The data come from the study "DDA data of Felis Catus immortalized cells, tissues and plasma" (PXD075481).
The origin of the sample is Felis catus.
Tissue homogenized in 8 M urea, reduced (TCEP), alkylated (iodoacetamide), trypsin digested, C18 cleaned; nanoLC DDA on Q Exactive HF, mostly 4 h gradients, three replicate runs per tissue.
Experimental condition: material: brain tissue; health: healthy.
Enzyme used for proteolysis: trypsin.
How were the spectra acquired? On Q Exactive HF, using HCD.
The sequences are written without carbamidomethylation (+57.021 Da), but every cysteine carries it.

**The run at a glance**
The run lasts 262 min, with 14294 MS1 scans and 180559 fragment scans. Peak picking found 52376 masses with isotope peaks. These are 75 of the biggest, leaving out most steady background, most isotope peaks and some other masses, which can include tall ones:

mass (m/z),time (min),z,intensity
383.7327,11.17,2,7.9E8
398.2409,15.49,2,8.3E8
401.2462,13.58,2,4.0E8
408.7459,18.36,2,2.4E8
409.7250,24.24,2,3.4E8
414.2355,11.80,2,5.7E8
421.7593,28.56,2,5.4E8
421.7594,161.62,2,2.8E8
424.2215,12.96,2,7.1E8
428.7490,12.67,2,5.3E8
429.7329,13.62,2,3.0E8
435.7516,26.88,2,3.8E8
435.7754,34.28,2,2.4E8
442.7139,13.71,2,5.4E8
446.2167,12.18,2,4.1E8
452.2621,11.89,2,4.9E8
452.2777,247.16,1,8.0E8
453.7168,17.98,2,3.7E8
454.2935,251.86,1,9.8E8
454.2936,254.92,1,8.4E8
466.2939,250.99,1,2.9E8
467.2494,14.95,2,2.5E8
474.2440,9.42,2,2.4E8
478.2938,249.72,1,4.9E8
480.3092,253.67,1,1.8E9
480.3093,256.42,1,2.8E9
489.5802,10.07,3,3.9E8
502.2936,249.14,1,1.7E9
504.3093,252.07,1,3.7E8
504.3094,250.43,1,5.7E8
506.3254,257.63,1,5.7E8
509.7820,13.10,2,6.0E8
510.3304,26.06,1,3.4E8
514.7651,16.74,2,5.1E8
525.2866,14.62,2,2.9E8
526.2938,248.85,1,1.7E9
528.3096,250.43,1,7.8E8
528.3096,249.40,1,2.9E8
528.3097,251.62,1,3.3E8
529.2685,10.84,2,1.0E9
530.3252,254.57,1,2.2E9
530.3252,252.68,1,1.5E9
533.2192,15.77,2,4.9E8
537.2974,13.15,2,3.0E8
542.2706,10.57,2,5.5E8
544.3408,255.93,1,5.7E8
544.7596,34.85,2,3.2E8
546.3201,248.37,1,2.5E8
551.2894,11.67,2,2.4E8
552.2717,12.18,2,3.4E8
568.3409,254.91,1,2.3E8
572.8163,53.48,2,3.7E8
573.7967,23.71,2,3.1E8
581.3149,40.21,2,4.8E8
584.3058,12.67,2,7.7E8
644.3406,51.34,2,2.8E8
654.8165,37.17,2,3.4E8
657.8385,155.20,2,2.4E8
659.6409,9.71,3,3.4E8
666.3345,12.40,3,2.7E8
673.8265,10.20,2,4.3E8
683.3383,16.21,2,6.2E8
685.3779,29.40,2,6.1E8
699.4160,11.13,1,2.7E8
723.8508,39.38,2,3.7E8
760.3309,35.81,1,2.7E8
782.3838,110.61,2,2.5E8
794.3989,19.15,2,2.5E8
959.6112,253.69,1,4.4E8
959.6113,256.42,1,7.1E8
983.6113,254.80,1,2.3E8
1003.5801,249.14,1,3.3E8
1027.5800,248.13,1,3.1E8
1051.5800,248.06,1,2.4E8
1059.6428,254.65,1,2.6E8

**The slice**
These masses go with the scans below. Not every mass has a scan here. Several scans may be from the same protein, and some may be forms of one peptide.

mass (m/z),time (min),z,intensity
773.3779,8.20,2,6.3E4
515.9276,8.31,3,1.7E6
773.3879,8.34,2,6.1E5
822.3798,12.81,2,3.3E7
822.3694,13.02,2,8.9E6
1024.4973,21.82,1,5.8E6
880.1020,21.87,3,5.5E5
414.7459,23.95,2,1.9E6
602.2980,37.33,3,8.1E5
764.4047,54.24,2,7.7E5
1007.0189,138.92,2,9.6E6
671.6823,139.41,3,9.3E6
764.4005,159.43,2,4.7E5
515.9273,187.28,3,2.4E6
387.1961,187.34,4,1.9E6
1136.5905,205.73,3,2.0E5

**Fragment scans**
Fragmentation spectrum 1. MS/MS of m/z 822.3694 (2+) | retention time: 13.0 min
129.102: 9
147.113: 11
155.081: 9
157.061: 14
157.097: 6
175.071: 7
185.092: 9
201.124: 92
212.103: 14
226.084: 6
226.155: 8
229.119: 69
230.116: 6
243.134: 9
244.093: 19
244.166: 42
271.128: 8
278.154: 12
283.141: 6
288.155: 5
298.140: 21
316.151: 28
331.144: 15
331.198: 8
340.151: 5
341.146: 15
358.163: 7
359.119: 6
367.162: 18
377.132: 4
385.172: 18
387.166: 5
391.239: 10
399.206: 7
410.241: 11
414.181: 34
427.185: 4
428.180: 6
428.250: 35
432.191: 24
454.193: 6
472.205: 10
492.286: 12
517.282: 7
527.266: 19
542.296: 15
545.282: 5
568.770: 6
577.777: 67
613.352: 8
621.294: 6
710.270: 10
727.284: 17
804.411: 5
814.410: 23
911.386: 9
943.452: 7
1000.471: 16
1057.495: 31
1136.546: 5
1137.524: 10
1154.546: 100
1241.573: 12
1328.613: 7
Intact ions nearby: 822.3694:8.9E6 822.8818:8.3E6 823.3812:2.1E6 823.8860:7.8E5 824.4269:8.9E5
Fragment ions: y1-H2O at 129.102, y1 at 147.113, internal-PG at 155.081, internal-SS-H2O at 157.061, internal-SP-CO at 157.097, internal-SS at 175.071, internal-SP at 185.092, a2 at 201.124, internal-NP at 212.103, internal-GGE-H2O at 226.084, y2-H2O at 226.155, b2 at 229.119, internal-GGE at 244.093, y2 at 244.166, internal-ANP at 283.141, a3 at 288.155, b3-H2O at 298.140, b3 at 316.151, y3 at 331.198, internal-PGGE at 341.146, b4-H2O at 385.172, internal-SNAN at 387.166, y4-H2O at 410.241, internal-PGGES at 428.180, y4 at 428.250, b5-H2O at 472.205, y5 at 542.296, y12-H2O^2+ at 568.770, y12^2+ at 577.777, y13^2+ at 621.294, y8 at 814.410, y9 at 943.452, y10 at 1000.471, y11 at 1057.495, y12-H2O at 1136.546, y12-NH3 at 1137.524, y12 at 1154.546, y13 at 1241.573, y14 at 1328.613
Putative peptide: DLSSSPGGESNANPSPK 90%
Protein: Proline rich transmembrane protein 2 (PRRT2, A0ABI7ZEH9)

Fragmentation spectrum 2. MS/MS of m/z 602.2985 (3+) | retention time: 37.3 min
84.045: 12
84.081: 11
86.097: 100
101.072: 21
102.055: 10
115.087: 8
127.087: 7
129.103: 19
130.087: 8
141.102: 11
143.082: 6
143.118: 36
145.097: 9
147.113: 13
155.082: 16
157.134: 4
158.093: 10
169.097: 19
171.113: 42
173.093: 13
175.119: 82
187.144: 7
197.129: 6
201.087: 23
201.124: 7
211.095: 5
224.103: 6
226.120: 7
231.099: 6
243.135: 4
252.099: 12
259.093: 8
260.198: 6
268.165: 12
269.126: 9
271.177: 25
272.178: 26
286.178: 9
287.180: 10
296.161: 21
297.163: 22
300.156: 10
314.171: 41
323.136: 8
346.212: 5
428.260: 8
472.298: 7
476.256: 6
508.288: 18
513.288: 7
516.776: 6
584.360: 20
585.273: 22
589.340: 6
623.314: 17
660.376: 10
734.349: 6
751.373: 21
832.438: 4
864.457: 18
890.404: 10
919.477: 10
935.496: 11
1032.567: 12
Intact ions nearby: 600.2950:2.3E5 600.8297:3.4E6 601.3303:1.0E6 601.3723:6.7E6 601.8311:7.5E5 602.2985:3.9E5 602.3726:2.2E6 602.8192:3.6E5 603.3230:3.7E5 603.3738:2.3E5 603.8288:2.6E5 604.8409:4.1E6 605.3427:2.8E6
Fragment ions: imm(Q-NH3) at 84.045, imm(L/I) at 86.097, imm(Q) at 101.072, a2 at 115.087, b2 at 143.082, y1-NH3 at 158.093, y1 at 175.119, y10-NH3^2+ at 585.273, y7 at 890.404
Putative peptide: AAQPPGPPAQPCQLCGR 50%; else TSDSSTMSTSQRYLLK 10%
The evidence is split between these peptides.
Protein: C2H2-type domain-containing protein (ZNF428, A0ABI7YXN3), if the peptide is right
Probable co-eluting peptide: NGPALQDAYVR [z=2] - b3 at 269.126, y4 at 508.288, y5 at 623.314, y6 at 751.373, y7 at 864.457, y8 at 935.496

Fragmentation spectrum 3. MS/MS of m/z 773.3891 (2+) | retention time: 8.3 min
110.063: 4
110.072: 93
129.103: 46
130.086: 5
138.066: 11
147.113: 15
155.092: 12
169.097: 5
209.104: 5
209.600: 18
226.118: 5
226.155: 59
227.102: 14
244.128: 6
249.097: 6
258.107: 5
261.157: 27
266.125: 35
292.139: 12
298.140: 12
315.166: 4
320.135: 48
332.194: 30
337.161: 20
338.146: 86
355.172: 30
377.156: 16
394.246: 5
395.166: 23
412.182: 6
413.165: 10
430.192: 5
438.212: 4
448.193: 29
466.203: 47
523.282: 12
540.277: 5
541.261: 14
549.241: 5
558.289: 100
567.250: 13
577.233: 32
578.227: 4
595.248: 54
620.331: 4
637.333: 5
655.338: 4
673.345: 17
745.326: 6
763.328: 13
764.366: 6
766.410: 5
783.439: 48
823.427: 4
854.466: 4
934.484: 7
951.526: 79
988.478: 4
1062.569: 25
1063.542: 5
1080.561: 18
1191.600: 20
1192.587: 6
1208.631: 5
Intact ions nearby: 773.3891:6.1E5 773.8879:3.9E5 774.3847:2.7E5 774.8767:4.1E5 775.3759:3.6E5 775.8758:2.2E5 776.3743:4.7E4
Fragment ions: imm(H) at 110.072, y1-H2O at 129.103, y1-NH3 at 130.086, y1 at 147.113, internal-PA at 169.097, internal-AH at 209.104, internal-PK at 226.155, internal-EP at 227.102, y2-NH3 at 244.128, internal-QE at 258.107, y2 at 261.157, internal-HQ at 266.125, internal-EPA at 298.140, y3-NH3 at 315.166, b3-H2O at 320.135, y3 at 332.194, internal-AHQ at 337.161, b3 at 338.146, internal-HQE-H2O at 377.156, internal-PAPK at 394.246, internal-HQE at 395.166, internal-PEAN at 412.182, a4 at 438.212, b4-H2O at 448.193, b4 at 466.203, y5-H2O at 540.277, y5-NH3 at 541.261, y5 at 558.289, a5 at 567.250, b5-H2O at 577.233, b5-NH3 at 578.227, b5 at 595.248, internal-PKPEAN at 637.333, y12^2+ at 673.345, b7-H2O at 745.326, b7 at 763.328, prec-H2O^2+ at 764.366, y7-NH3 at 766.410, y7 at 783.439, y8 at 854.466, y9-NH3 at 934.484, y9 at 951.526, b9 at 988.478, y10-H2O at 1062.569, y10-NH3 at 1063.542, y10 at 1080.561, y11-NH3 at 1191.600, y11 at 1208.631
Putative peptide: EAHQEPAPKPEANK 99%
Protein: Proline rich transmembrane protein 2 (PRRT2, A0ABI7ZEH9)

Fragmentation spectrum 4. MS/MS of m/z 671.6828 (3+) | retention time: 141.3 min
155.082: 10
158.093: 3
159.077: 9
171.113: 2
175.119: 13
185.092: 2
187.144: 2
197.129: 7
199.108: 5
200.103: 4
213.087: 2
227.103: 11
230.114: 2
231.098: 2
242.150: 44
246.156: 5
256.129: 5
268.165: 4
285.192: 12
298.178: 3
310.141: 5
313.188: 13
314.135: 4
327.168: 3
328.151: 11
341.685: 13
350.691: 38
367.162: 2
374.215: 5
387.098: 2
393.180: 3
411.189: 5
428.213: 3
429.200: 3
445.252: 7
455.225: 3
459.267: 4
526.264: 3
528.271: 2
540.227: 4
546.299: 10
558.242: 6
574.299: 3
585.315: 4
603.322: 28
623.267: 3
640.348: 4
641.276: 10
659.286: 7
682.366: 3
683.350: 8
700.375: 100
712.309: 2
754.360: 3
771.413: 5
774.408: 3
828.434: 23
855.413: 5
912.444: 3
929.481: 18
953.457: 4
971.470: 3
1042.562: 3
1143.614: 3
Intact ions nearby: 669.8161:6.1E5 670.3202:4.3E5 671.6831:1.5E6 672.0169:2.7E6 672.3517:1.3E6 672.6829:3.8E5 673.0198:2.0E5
Fragment ions: internal-PG at 155.082, y1-NH3 at 158.093, internal-TG at 159.077, internal-GL at 171.113, y1 at 175.119, internal-PE-CO at 199.108, internal-AQ at 200.103, internal-ET-H2O at 213.087, internal-PE at 227.103, internal-TGA at 230.114, internal-ET at 231.098, b3 at 242.150, y2 at 246.156, internal-PGT at 256.129, a4 at 285.192, internal-PET-H2O at 310.141, b4 at 313.188, internal-TGAP at 327.168, internal-PET at 328.151, y7-H2O^2+ at 341.685, y7^2+ at 350.691, y3 at 374.215, internal-PETT at 429.200, y4 at 445.252, internal-PGTAQ at 455.225, internal-PGTAQA at 526.264, y5 at 546.299, internal-PETTE at 558.242, y6-H2O at 585.315, y6 at 603.322, internal-PETTET at 659.286, y7-H2O at 682.366, y7-NH3 at 683.350, y7 at 700.375, y8 at 771.413, y9 at 828.434, y10 at 929.481, b10-H2O at 953.457, b10 at 971.470, y11 at 1042.562, y12 at 1143.614
Putative peptide: AGLAPETTETLTGAPGTAQAR 99%
Protein: Proline rich transmembrane protein 2 (PRRT2, A0ABI7ZEH9)

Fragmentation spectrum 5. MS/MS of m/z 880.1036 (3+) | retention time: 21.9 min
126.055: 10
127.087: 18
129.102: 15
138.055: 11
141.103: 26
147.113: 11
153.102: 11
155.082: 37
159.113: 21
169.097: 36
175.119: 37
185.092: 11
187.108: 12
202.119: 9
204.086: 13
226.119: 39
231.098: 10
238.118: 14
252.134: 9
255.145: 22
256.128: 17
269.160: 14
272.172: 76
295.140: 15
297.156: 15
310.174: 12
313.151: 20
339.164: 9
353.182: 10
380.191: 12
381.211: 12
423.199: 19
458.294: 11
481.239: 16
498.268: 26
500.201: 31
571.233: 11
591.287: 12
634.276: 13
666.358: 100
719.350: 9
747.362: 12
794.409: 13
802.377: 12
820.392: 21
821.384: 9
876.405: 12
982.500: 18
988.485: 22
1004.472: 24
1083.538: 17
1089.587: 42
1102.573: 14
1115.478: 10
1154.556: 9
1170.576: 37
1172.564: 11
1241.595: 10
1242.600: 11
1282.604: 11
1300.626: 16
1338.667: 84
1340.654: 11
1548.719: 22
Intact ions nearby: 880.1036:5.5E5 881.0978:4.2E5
Fragment ions: a2 at 127.087, internal-PA-CO at 141.103, b2 at 155.082, internal-PA at 169.097, y1 at 175.119, internal-PS at 185.092, b3 at 226.119, internal-APS-H2O at 238.118, y2-NH3 at 255.145, internal-APS at 256.128, a4 at 269.160, y2 at 272.172, internal-PSQ-H2O at 295.140, b4 at 297.156, internal-PSQ at 313.151, internal-PAPS at 353.182, b5-H2O at 380.191, internal-TPSH at 423.199, y4-NH3 at 481.239, y4 at 498.268, internal-PSHTPA at 591.287, y6 at 666.358, b8 at 719.350, y7 at 794.409, b9-H2O at 802.377, b9 at 820.392, y9 at 982.500, b11 at 988.485, y10 at 1083.538, b13-H2O at 1154.556, y11 at 1170.576, b13 at 1172.564, y25^2+ at 1242.600, b14-H2O at 1282.604, b14 at 1300.626, y13 at 1338.667
Putative peptide: GPAATPSHTPAPSQPASTTSQPAPEPR 99%
Protein: C2 domain-containing protein (CC2D1A, A0ABI8ASV8)

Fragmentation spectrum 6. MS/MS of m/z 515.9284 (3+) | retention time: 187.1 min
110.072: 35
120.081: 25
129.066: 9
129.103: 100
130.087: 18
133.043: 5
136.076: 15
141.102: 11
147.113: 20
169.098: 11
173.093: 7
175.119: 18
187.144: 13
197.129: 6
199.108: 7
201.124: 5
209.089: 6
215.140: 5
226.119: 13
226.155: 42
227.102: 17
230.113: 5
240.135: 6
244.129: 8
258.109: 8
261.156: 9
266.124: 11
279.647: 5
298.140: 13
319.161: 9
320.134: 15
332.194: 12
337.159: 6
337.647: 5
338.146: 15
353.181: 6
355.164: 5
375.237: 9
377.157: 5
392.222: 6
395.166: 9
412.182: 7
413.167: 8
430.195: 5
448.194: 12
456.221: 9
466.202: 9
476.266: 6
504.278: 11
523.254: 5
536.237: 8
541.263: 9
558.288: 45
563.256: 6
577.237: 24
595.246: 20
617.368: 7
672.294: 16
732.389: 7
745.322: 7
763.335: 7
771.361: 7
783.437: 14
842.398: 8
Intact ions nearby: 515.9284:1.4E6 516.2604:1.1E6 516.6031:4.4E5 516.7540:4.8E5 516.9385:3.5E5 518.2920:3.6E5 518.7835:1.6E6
The same neutral mass as scan 3, at another charge, but 179 min later. The peaks in common include that scan's b4, b5, b7, y1, y2, y3, y5 and y7.
Fragment ions: imm(H) at 110.072, y1-H2O at 129.103, y1-NH3 at 130.087, y1 at 147.113, a2 at 173.093, y2-NH3 at 244.129, y2 at 261.156, y5^2+ at 279.647, internal-EPA at 298.140, b3-H2O at 320.134, y3 at 332.194, internal-AHQ at 337.159, b6-H2O^2+ at 337.647, b3 at 338.146, internal-QEP at 355.164, internal-HQE-H2O at 377.157, y7^2+ at 392.222, internal-HQE at 395.166, internal-PEAN at 412.182, b4-H2O at 448.194, b4 at 466.202, y9^2+ at 476.266, y5-NH3 at 541.263, y5 at 558.288, b5-H2O at 577.237, b5 at 595.246, b7-H2O at 745.322, b7 at 763.335, y7 at 783.437
Putative peptide: EAHQEPAPKPEANK 99%
Protein: Proline rich transmembrane protein 2 (PRRT2, A0ABI7ZEH9)

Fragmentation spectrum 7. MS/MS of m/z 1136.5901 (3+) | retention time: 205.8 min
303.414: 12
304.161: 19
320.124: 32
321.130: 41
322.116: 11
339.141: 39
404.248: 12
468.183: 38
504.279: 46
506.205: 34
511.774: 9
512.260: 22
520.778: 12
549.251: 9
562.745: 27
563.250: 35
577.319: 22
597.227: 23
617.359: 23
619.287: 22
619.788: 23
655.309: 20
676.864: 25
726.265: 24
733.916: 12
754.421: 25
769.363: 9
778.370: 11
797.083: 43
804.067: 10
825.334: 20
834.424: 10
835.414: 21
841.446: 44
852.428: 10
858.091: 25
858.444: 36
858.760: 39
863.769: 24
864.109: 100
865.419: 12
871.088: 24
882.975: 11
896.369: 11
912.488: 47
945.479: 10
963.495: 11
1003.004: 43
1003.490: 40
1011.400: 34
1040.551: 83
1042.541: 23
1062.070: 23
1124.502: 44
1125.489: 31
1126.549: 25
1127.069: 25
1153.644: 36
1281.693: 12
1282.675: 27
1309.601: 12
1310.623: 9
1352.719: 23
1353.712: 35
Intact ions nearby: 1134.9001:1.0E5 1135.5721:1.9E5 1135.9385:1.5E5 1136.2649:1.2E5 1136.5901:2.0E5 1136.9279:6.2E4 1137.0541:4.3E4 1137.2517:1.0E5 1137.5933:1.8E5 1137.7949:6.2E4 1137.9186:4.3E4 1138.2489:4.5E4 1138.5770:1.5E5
Fragment ions: no ion series assigned
Putative peptide: no reliable match

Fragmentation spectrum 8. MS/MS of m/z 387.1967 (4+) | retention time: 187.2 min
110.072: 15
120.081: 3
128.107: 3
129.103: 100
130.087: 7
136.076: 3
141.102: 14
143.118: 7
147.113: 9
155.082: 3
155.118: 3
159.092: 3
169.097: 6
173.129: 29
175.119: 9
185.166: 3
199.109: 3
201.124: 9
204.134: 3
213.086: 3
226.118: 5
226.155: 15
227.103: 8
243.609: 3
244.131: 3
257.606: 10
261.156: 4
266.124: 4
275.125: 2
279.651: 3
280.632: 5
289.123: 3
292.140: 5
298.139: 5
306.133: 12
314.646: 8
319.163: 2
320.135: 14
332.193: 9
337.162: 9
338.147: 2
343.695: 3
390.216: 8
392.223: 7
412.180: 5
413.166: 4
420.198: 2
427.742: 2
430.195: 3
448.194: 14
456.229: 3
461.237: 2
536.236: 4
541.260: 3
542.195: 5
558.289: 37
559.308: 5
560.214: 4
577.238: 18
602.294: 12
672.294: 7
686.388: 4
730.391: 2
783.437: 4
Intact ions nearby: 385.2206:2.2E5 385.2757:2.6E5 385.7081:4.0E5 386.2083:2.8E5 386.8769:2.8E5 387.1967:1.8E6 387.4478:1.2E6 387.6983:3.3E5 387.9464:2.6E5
Same neutral mass as scan 6, at another charge and at about the same time. The peaks in common include that scan's b3, y1, y2, y3, y5, y5^2+, y7 and y7^2+.
Fragment ions: imm(H) at 110.072, y1-H2O at 129.103, y1-NH3 at 130.087, y1 at 147.113, y2-NH3 at 244.131, y2 at 261.156, y5^2+ at 279.651, b5-H2O^2+ at 289.123, internal-EPA at 298.139, b3-H2O at 320.135, y3 at 332.193, internal-AHQ at 337.162, b3 at 338.147, y6^2+ at 343.695, y7^2+ at 392.223, internal-PEAN at 412.180, y8^2+ at 427.742, b4-H2O at 448.194, y4 at 461.237, y5-NH3 at 541.260, y5 at 558.289, b5-H2O at 577.238, y6 at 686.388, y7 at 783.437
Putative peptide: EAHQEPAPKPEANK 99%
Protein: Proline rich transmembrane protein 2 (PRRT2, A0ABI7ZEH9)

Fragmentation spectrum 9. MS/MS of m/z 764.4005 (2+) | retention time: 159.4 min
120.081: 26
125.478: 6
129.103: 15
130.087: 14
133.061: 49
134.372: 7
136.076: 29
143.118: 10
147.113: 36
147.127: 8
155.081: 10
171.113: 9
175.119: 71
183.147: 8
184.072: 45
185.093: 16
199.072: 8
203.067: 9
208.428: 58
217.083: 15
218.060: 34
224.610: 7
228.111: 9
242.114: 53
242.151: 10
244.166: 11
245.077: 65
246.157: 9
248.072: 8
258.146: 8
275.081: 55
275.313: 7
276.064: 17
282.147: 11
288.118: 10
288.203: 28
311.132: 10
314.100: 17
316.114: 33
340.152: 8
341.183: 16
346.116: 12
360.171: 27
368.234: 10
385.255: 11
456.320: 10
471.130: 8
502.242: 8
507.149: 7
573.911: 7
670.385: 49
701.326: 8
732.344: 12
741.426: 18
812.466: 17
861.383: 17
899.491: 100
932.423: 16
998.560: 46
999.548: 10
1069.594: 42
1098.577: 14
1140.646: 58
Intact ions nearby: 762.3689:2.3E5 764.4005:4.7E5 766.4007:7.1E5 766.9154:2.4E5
Fragment ions: y1 at 175.119, b2 at 218.060, internal-GIA at 242.151, internal-AVS at 258.146, b3 at 275.081, y2 at 288.203, y3-NH3 at 368.234, y3 at 385.255, y6 at 670.385, y7 at 741.426, y8 at 812.466, y9 at 899.491, y10 at 998.560, y11 at 1069.594, y12 at 1140.646
Putative peptide: GCGIAAVSAAPSTPLR 99%
Protein: Proline rich transmembrane protein 2 (PRRT2, A0ABI7ZEH9)

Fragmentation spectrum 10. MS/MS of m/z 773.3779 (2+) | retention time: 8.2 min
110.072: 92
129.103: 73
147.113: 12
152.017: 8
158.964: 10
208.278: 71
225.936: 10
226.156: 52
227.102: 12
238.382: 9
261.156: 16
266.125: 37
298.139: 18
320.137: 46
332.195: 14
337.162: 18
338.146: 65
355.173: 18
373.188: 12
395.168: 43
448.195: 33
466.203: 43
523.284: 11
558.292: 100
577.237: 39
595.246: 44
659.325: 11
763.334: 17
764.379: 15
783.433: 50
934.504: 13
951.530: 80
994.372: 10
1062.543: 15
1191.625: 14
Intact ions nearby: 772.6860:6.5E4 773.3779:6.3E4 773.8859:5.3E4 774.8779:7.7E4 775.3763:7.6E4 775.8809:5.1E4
Same neutral mass as scan 8, in a different charge state, but 179 min earlier. Shared peaks include scan 8's b3, y1, y2, y3, y5 and y7.
Fragment ions: imm(H) at 110.072, y1-H2O at 129.103, y1 at 147.113, internal-PK at 226.156, internal-EP at 227.102, y2 at 261.156, internal-HQ at 266.125, internal-EPA at 298.139, b3-H2O at 320.137, y3 at 332.195, internal-AHQ at 337.162, b3 at 338.146, internal-HQE at 395.168, b4-H2O at 448.195, b4 at 466.203, internal-PKPEA at 523.284, y5 at 558.292, b5-H2O at 577.237, b5 at 595.246, b7 at 763.334, prec-H2O^2+ at 764.379, y7 at 783.433, y9-NH3 at 934.504, y9 at 951.530, y10-H2O at 1062.543
Putative peptide: EAHQEPAPKPEANK 90%
Protein: Proline rich transmembrane protein 2 (PRRT2, A0ABI7ZEH9)

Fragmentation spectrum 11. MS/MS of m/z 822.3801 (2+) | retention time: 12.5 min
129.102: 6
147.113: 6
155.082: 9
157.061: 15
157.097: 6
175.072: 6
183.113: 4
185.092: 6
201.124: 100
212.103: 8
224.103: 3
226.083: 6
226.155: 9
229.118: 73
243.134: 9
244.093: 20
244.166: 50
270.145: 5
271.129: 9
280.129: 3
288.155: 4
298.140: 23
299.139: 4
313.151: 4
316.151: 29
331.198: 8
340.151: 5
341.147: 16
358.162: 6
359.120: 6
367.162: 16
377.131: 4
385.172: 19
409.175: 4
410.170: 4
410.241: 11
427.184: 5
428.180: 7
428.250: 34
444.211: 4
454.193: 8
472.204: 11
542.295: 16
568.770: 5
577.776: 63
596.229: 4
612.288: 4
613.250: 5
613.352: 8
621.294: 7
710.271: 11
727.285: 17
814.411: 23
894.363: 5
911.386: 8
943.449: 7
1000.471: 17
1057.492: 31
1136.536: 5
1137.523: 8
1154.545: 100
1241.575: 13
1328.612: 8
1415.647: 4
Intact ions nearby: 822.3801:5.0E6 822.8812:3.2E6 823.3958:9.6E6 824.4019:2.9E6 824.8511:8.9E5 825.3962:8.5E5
Same precursor as scan 1. Recurring here: scan 1's y9, y10, y11, y12, y12^2+, y13, y13^2+ and y14.
Fragment ions: y1-H2O at 129.102, y1 at 147.113, internal-PG at 155.082, internal-SS-H2O at 157.061, internal-SP-CO at 157.097, internal-SS at 175.072, internal-SP at 185.092, a2 at 201.124, internal-NP at 212.103, internal-GGE-H2O at 226.083, y2-H2O at 226.155, b2 at 229.118, internal-GGE at 244.093, y2 at 244.166, a3 at 288.155, b3-H2O at 298.140, b3 at 316.151, y3 at 331.198, internal-PGGE at 341.147, b4-H2O at 385.172, y4-H2O at 410.241, internal-PGGES at 428.180, y4 at 428.250, b5-H2O at 472.204, y5 at 542.295, y12-H2O^2+ at 568.770, y12^2+ at 577.776, y13-H2O^2+ at 612.288, y13^2+ at 621.294, y8 at 814.411, y9 at 943.449, y10 at 1000.471, y11 at 1057.492, y12-H2O at 1136.536, y12-NH3 at 1137.523, y12 at 1154.545, y13 at 1241.575, y14 at 1328.612, y15 at 1415.647
Putative peptide: DLSSSPGGESNANPSPK 99%
Protein: Proline rich transmembrane protein 2 (PRRT2, A0ABI7ZEH9)

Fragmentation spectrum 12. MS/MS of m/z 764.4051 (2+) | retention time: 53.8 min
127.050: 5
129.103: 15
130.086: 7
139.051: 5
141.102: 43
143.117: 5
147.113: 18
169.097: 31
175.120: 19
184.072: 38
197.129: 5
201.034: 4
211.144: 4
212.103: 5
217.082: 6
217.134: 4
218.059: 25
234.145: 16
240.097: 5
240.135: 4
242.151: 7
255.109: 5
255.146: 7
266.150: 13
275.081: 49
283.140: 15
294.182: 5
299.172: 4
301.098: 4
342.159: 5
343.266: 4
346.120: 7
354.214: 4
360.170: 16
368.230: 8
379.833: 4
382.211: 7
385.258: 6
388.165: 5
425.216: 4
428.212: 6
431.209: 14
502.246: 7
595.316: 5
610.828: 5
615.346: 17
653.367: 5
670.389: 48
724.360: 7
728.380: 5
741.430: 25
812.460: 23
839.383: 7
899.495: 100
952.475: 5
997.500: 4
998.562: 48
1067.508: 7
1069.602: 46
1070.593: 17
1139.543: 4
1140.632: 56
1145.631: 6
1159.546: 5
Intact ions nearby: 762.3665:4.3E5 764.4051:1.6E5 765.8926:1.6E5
Same precursor as scan 9, but 106 min earlier. Recurring here: scan 9's y3, y6, y7, y8, y9, y10, y11 and y12.
Fragment ions: internal-AP-CO at 141.102, internal-AP at 169.097, y1 at 175.120, internal-PL at 211.144, b2 at 218.059, internal-AAP at 240.135, internal-GIA at 242.151, b3 at 275.081, a4 at 360.170, y3-NH3 at 368.230, y3 at 385.258, b4 at 388.165, y6-NH3 at 653.367, y6 at 670.389, y7 at 741.430, y8 at 812.460, y9 at 899.495, y10 at 998.562, y11 at 1069.602, y12 at 1140.632
Putative peptide: GCGIAAVSAAPSTPLR 99%
Protein: Proline rich transmembrane protein 2 (PRRT2, A0ABI7ZEH9)

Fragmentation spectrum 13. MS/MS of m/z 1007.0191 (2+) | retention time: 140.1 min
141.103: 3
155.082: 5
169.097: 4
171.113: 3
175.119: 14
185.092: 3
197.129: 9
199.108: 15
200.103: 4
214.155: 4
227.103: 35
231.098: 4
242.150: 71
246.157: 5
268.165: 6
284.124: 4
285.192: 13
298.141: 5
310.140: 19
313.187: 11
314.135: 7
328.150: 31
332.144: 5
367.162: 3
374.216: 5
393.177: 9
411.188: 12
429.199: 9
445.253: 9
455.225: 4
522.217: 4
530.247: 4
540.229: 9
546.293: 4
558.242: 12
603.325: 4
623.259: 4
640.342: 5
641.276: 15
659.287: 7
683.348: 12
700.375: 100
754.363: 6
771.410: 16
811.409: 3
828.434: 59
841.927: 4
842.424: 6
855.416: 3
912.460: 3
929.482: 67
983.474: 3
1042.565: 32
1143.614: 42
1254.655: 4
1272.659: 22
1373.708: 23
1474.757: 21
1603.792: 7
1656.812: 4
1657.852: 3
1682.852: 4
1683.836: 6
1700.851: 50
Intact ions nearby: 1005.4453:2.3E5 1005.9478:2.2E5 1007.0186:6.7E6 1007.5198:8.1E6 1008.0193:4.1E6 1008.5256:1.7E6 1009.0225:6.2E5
Same neutral mass as scan 4, in a different charge state. The peaks in common include scan 4's y4, y6, y7, y8, y9, y10, y11 and y12.
Fragment ions: internal-AP-CO at 141.103, internal-PG at 155.082, internal-AP at 169.097, internal-GL at 171.113, y1 at 175.119, internal-PE-CO at 199.108, internal-AQ at 200.103, a3 at 214.155, internal-PE at 227.103, internal-ET at 231.098, b3 at 242.150, y2 at 246.157, a4 at 285.192, internal-APE at 298.141, internal-PET-H2O at 310.140, b4 at 313.187, internal-ETT-H2O at 314.135, internal-PET at 328.150, internal-ETT at 332.144, y3 at 374.216, internal-PETT at 429.199, y4 at 445.253, internal-PGTAQ at 455.225, internal-PETTE at 558.242, y6 at 603.325, internal-PETTET at 659.287, y7-NH3 at 683.348, y7 at 700.375, y8 at 771.410, y9-NH3 at 811.409, y9 at 828.434, y17-H2O^2+ at 841.927, y17-H2O^2+ M+1 at 842.424, y10-NH3 at 912.460, y10 at 929.482, y11 at 1042.565, y12 at 1143.614, y13-H2O at 1254.655, y13 at 1272.659, y14 at 1373.708, y15 at 1474.757, y16 at 1603.792, y17-H2O at 1682.852, y17-NH3 at 1683.836, y17 at 1700.851
Putative peptide: AGLAPETTETLTGAPGTAQAR 99%
Protein: Proline rich transmembrane protein 2 (PRRT2, A0ABI7ZEH9)

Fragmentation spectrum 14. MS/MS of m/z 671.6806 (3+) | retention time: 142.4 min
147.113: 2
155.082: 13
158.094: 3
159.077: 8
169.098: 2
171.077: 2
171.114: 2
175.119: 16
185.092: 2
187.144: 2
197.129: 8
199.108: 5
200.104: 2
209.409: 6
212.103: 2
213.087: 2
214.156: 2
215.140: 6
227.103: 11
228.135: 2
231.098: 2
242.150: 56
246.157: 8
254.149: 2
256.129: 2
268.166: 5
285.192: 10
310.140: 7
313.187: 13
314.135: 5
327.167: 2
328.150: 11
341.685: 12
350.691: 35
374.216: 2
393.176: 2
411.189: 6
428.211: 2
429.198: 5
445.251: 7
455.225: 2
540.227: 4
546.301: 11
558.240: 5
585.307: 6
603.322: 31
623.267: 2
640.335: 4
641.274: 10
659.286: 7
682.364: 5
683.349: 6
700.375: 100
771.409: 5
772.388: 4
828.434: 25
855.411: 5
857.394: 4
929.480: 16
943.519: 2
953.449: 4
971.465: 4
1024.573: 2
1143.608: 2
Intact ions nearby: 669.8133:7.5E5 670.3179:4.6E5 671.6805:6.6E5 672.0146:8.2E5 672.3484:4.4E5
The same neutral mass as scan 13, at another charge, but 2 min later. Recurring here: scan 13's y3, y4, y6, y7, y8, y9, y10 and y12.
Fragment ions: internal-PG at 155.082, y1-NH3 at 158.094, internal-TG at 159.077, internal-AP at 169.098, internal-GL at 171.114, y1 at 175.119, internal-TL-CO at 187.144, internal-TL-H2O at 197.129, internal-PE-CO at 199.108, internal-AQ at 200.104, internal-ET-H2O at 213.087, a3 at 214.156, internal-TL at 215.140, internal-PE at 227.103, internal-ET at 231.098, b3 at 242.150, y2 at 246.157, internal-PGT at 256.129, a4 at 285.192, internal-PET-H2O at 310.140, b4 at 313.187, internal-TGAP at 327.167, internal-PET at 328.150, y7-H2O^2+ at 341.685, y7^2+ at 350.691, y3 at 374.216, internal-PETT at 429.198, y4 at 445.251, internal-PGTAQ at 455.225, y5 at 546.301, internal-PETTE at 558.240, y6-H2O at 585.307, y6 at 603.322, b7 at 640.335, internal-PETTET at 659.286, y7-H2O at 682.364, y7-NH3 at 683.349, y7 at 700.375, y8 at 771.409, y9 at 828.434, y10 at 929.480, b10 at 971.465, y12 at 1143.608
Putative peptide: AGLAPETTETLTGAPGTAQAR 99%
Protein: Proline rich transmembrane protein 2 (PRRT2, A0ABI7ZEH9)

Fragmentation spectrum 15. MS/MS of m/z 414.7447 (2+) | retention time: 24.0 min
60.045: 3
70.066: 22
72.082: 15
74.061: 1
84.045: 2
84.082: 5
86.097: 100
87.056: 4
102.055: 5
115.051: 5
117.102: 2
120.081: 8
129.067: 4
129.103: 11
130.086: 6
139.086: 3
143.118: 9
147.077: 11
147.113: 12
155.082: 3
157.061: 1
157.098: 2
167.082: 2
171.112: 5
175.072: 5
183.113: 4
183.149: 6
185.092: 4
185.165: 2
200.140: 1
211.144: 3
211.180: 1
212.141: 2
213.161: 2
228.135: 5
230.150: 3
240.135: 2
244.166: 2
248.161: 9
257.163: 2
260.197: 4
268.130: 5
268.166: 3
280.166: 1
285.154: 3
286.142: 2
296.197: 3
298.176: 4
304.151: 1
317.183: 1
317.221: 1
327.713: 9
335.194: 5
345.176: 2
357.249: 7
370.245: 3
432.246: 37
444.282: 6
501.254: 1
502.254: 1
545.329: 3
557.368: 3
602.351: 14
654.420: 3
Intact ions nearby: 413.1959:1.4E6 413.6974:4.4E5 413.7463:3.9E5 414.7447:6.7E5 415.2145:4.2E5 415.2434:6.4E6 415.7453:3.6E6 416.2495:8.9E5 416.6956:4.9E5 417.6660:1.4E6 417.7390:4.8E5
Fragment ions: a1 at 60.045, imm(P) at 70.066, imm(K-NH3) at 84.082, imm(L/I) at 86.097, y1-H2O at 129.103, y1-NH3 at 130.086, a2 at 147.077, y1 at 147.113, b2-H2O at 157.061, internal-SP-CO at 157.098, internal-SP-H2O at 167.082, b2 at 175.072, internal-PL-CO at 183.149, internal-SP at 185.092, internal-PL at 211.144, y2 at 260.197, internal-SPL-H2O at 280.166, internal-SPL at 298.176, y6^2+ at 327.713, y3 at 357.249, y4 at 444.282, y5 at 557.368, y6 at 654.420
Putative peptide: SSPLSPLK 99%
Protein: Proline rich transmembrane protein 2 (PRRT2, A0ABI7ZEH9)
Probable co-eluting peptide: GGLGLPSTK [z=2] - b2 at 115.051, b3 at 228.135, y2 at 248.161, b4 at 285.154, y3 at 335.194, y4 at 432.246, y5 at 545.329, y6 at 602.351

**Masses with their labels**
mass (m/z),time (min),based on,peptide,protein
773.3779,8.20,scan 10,EAHQEPAPKPEANK,PRRT2
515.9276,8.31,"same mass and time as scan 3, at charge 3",EAHQEPAPKPEANK,PRRT2
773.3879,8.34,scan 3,EAHQEPAPKPEANK,PRRT2
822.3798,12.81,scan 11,DLSSSPGGESNANPSPK,PRRT2
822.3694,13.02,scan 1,DLSSSPGGESNANPSPK,PRRT2
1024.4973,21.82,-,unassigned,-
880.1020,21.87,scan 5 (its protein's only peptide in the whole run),GPAATPSHTPAPSQPASTTSQPAPEPR,CC2D1A (rests on one peptide)
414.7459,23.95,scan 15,SSPLSPLK,PRRT2
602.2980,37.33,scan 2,AAQPPGPPAQPCQLCGR (uncertain),"ZNF428, if the peptide is right"
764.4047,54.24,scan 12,GCGIAAVSAAPSTPLR,PRRT2
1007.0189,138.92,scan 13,AGLAPETTETLTGAPGTAQAR,PRRT2
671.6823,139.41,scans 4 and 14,AGLAPETTETLTGAPGTAQAR,PRRT2
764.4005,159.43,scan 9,GCGIAAVSAAPSTPLR,PRRT2
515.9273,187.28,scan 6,EAHQEPAPKPEANK,PRRT2
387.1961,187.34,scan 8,EAHQEPAPKPEANK,PRRT2
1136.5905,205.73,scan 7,unassigned,-

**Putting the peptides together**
- Scans 1, 3, 4, 6, 8, 9, 10, 11, 12, 13, 14 and 15: 5 peptides of Proline rich transmembrane protein 2 (PRRT2, A0ABI7ZEH9). These scans cover residues 4-27 and 92-143 of its 420 residues.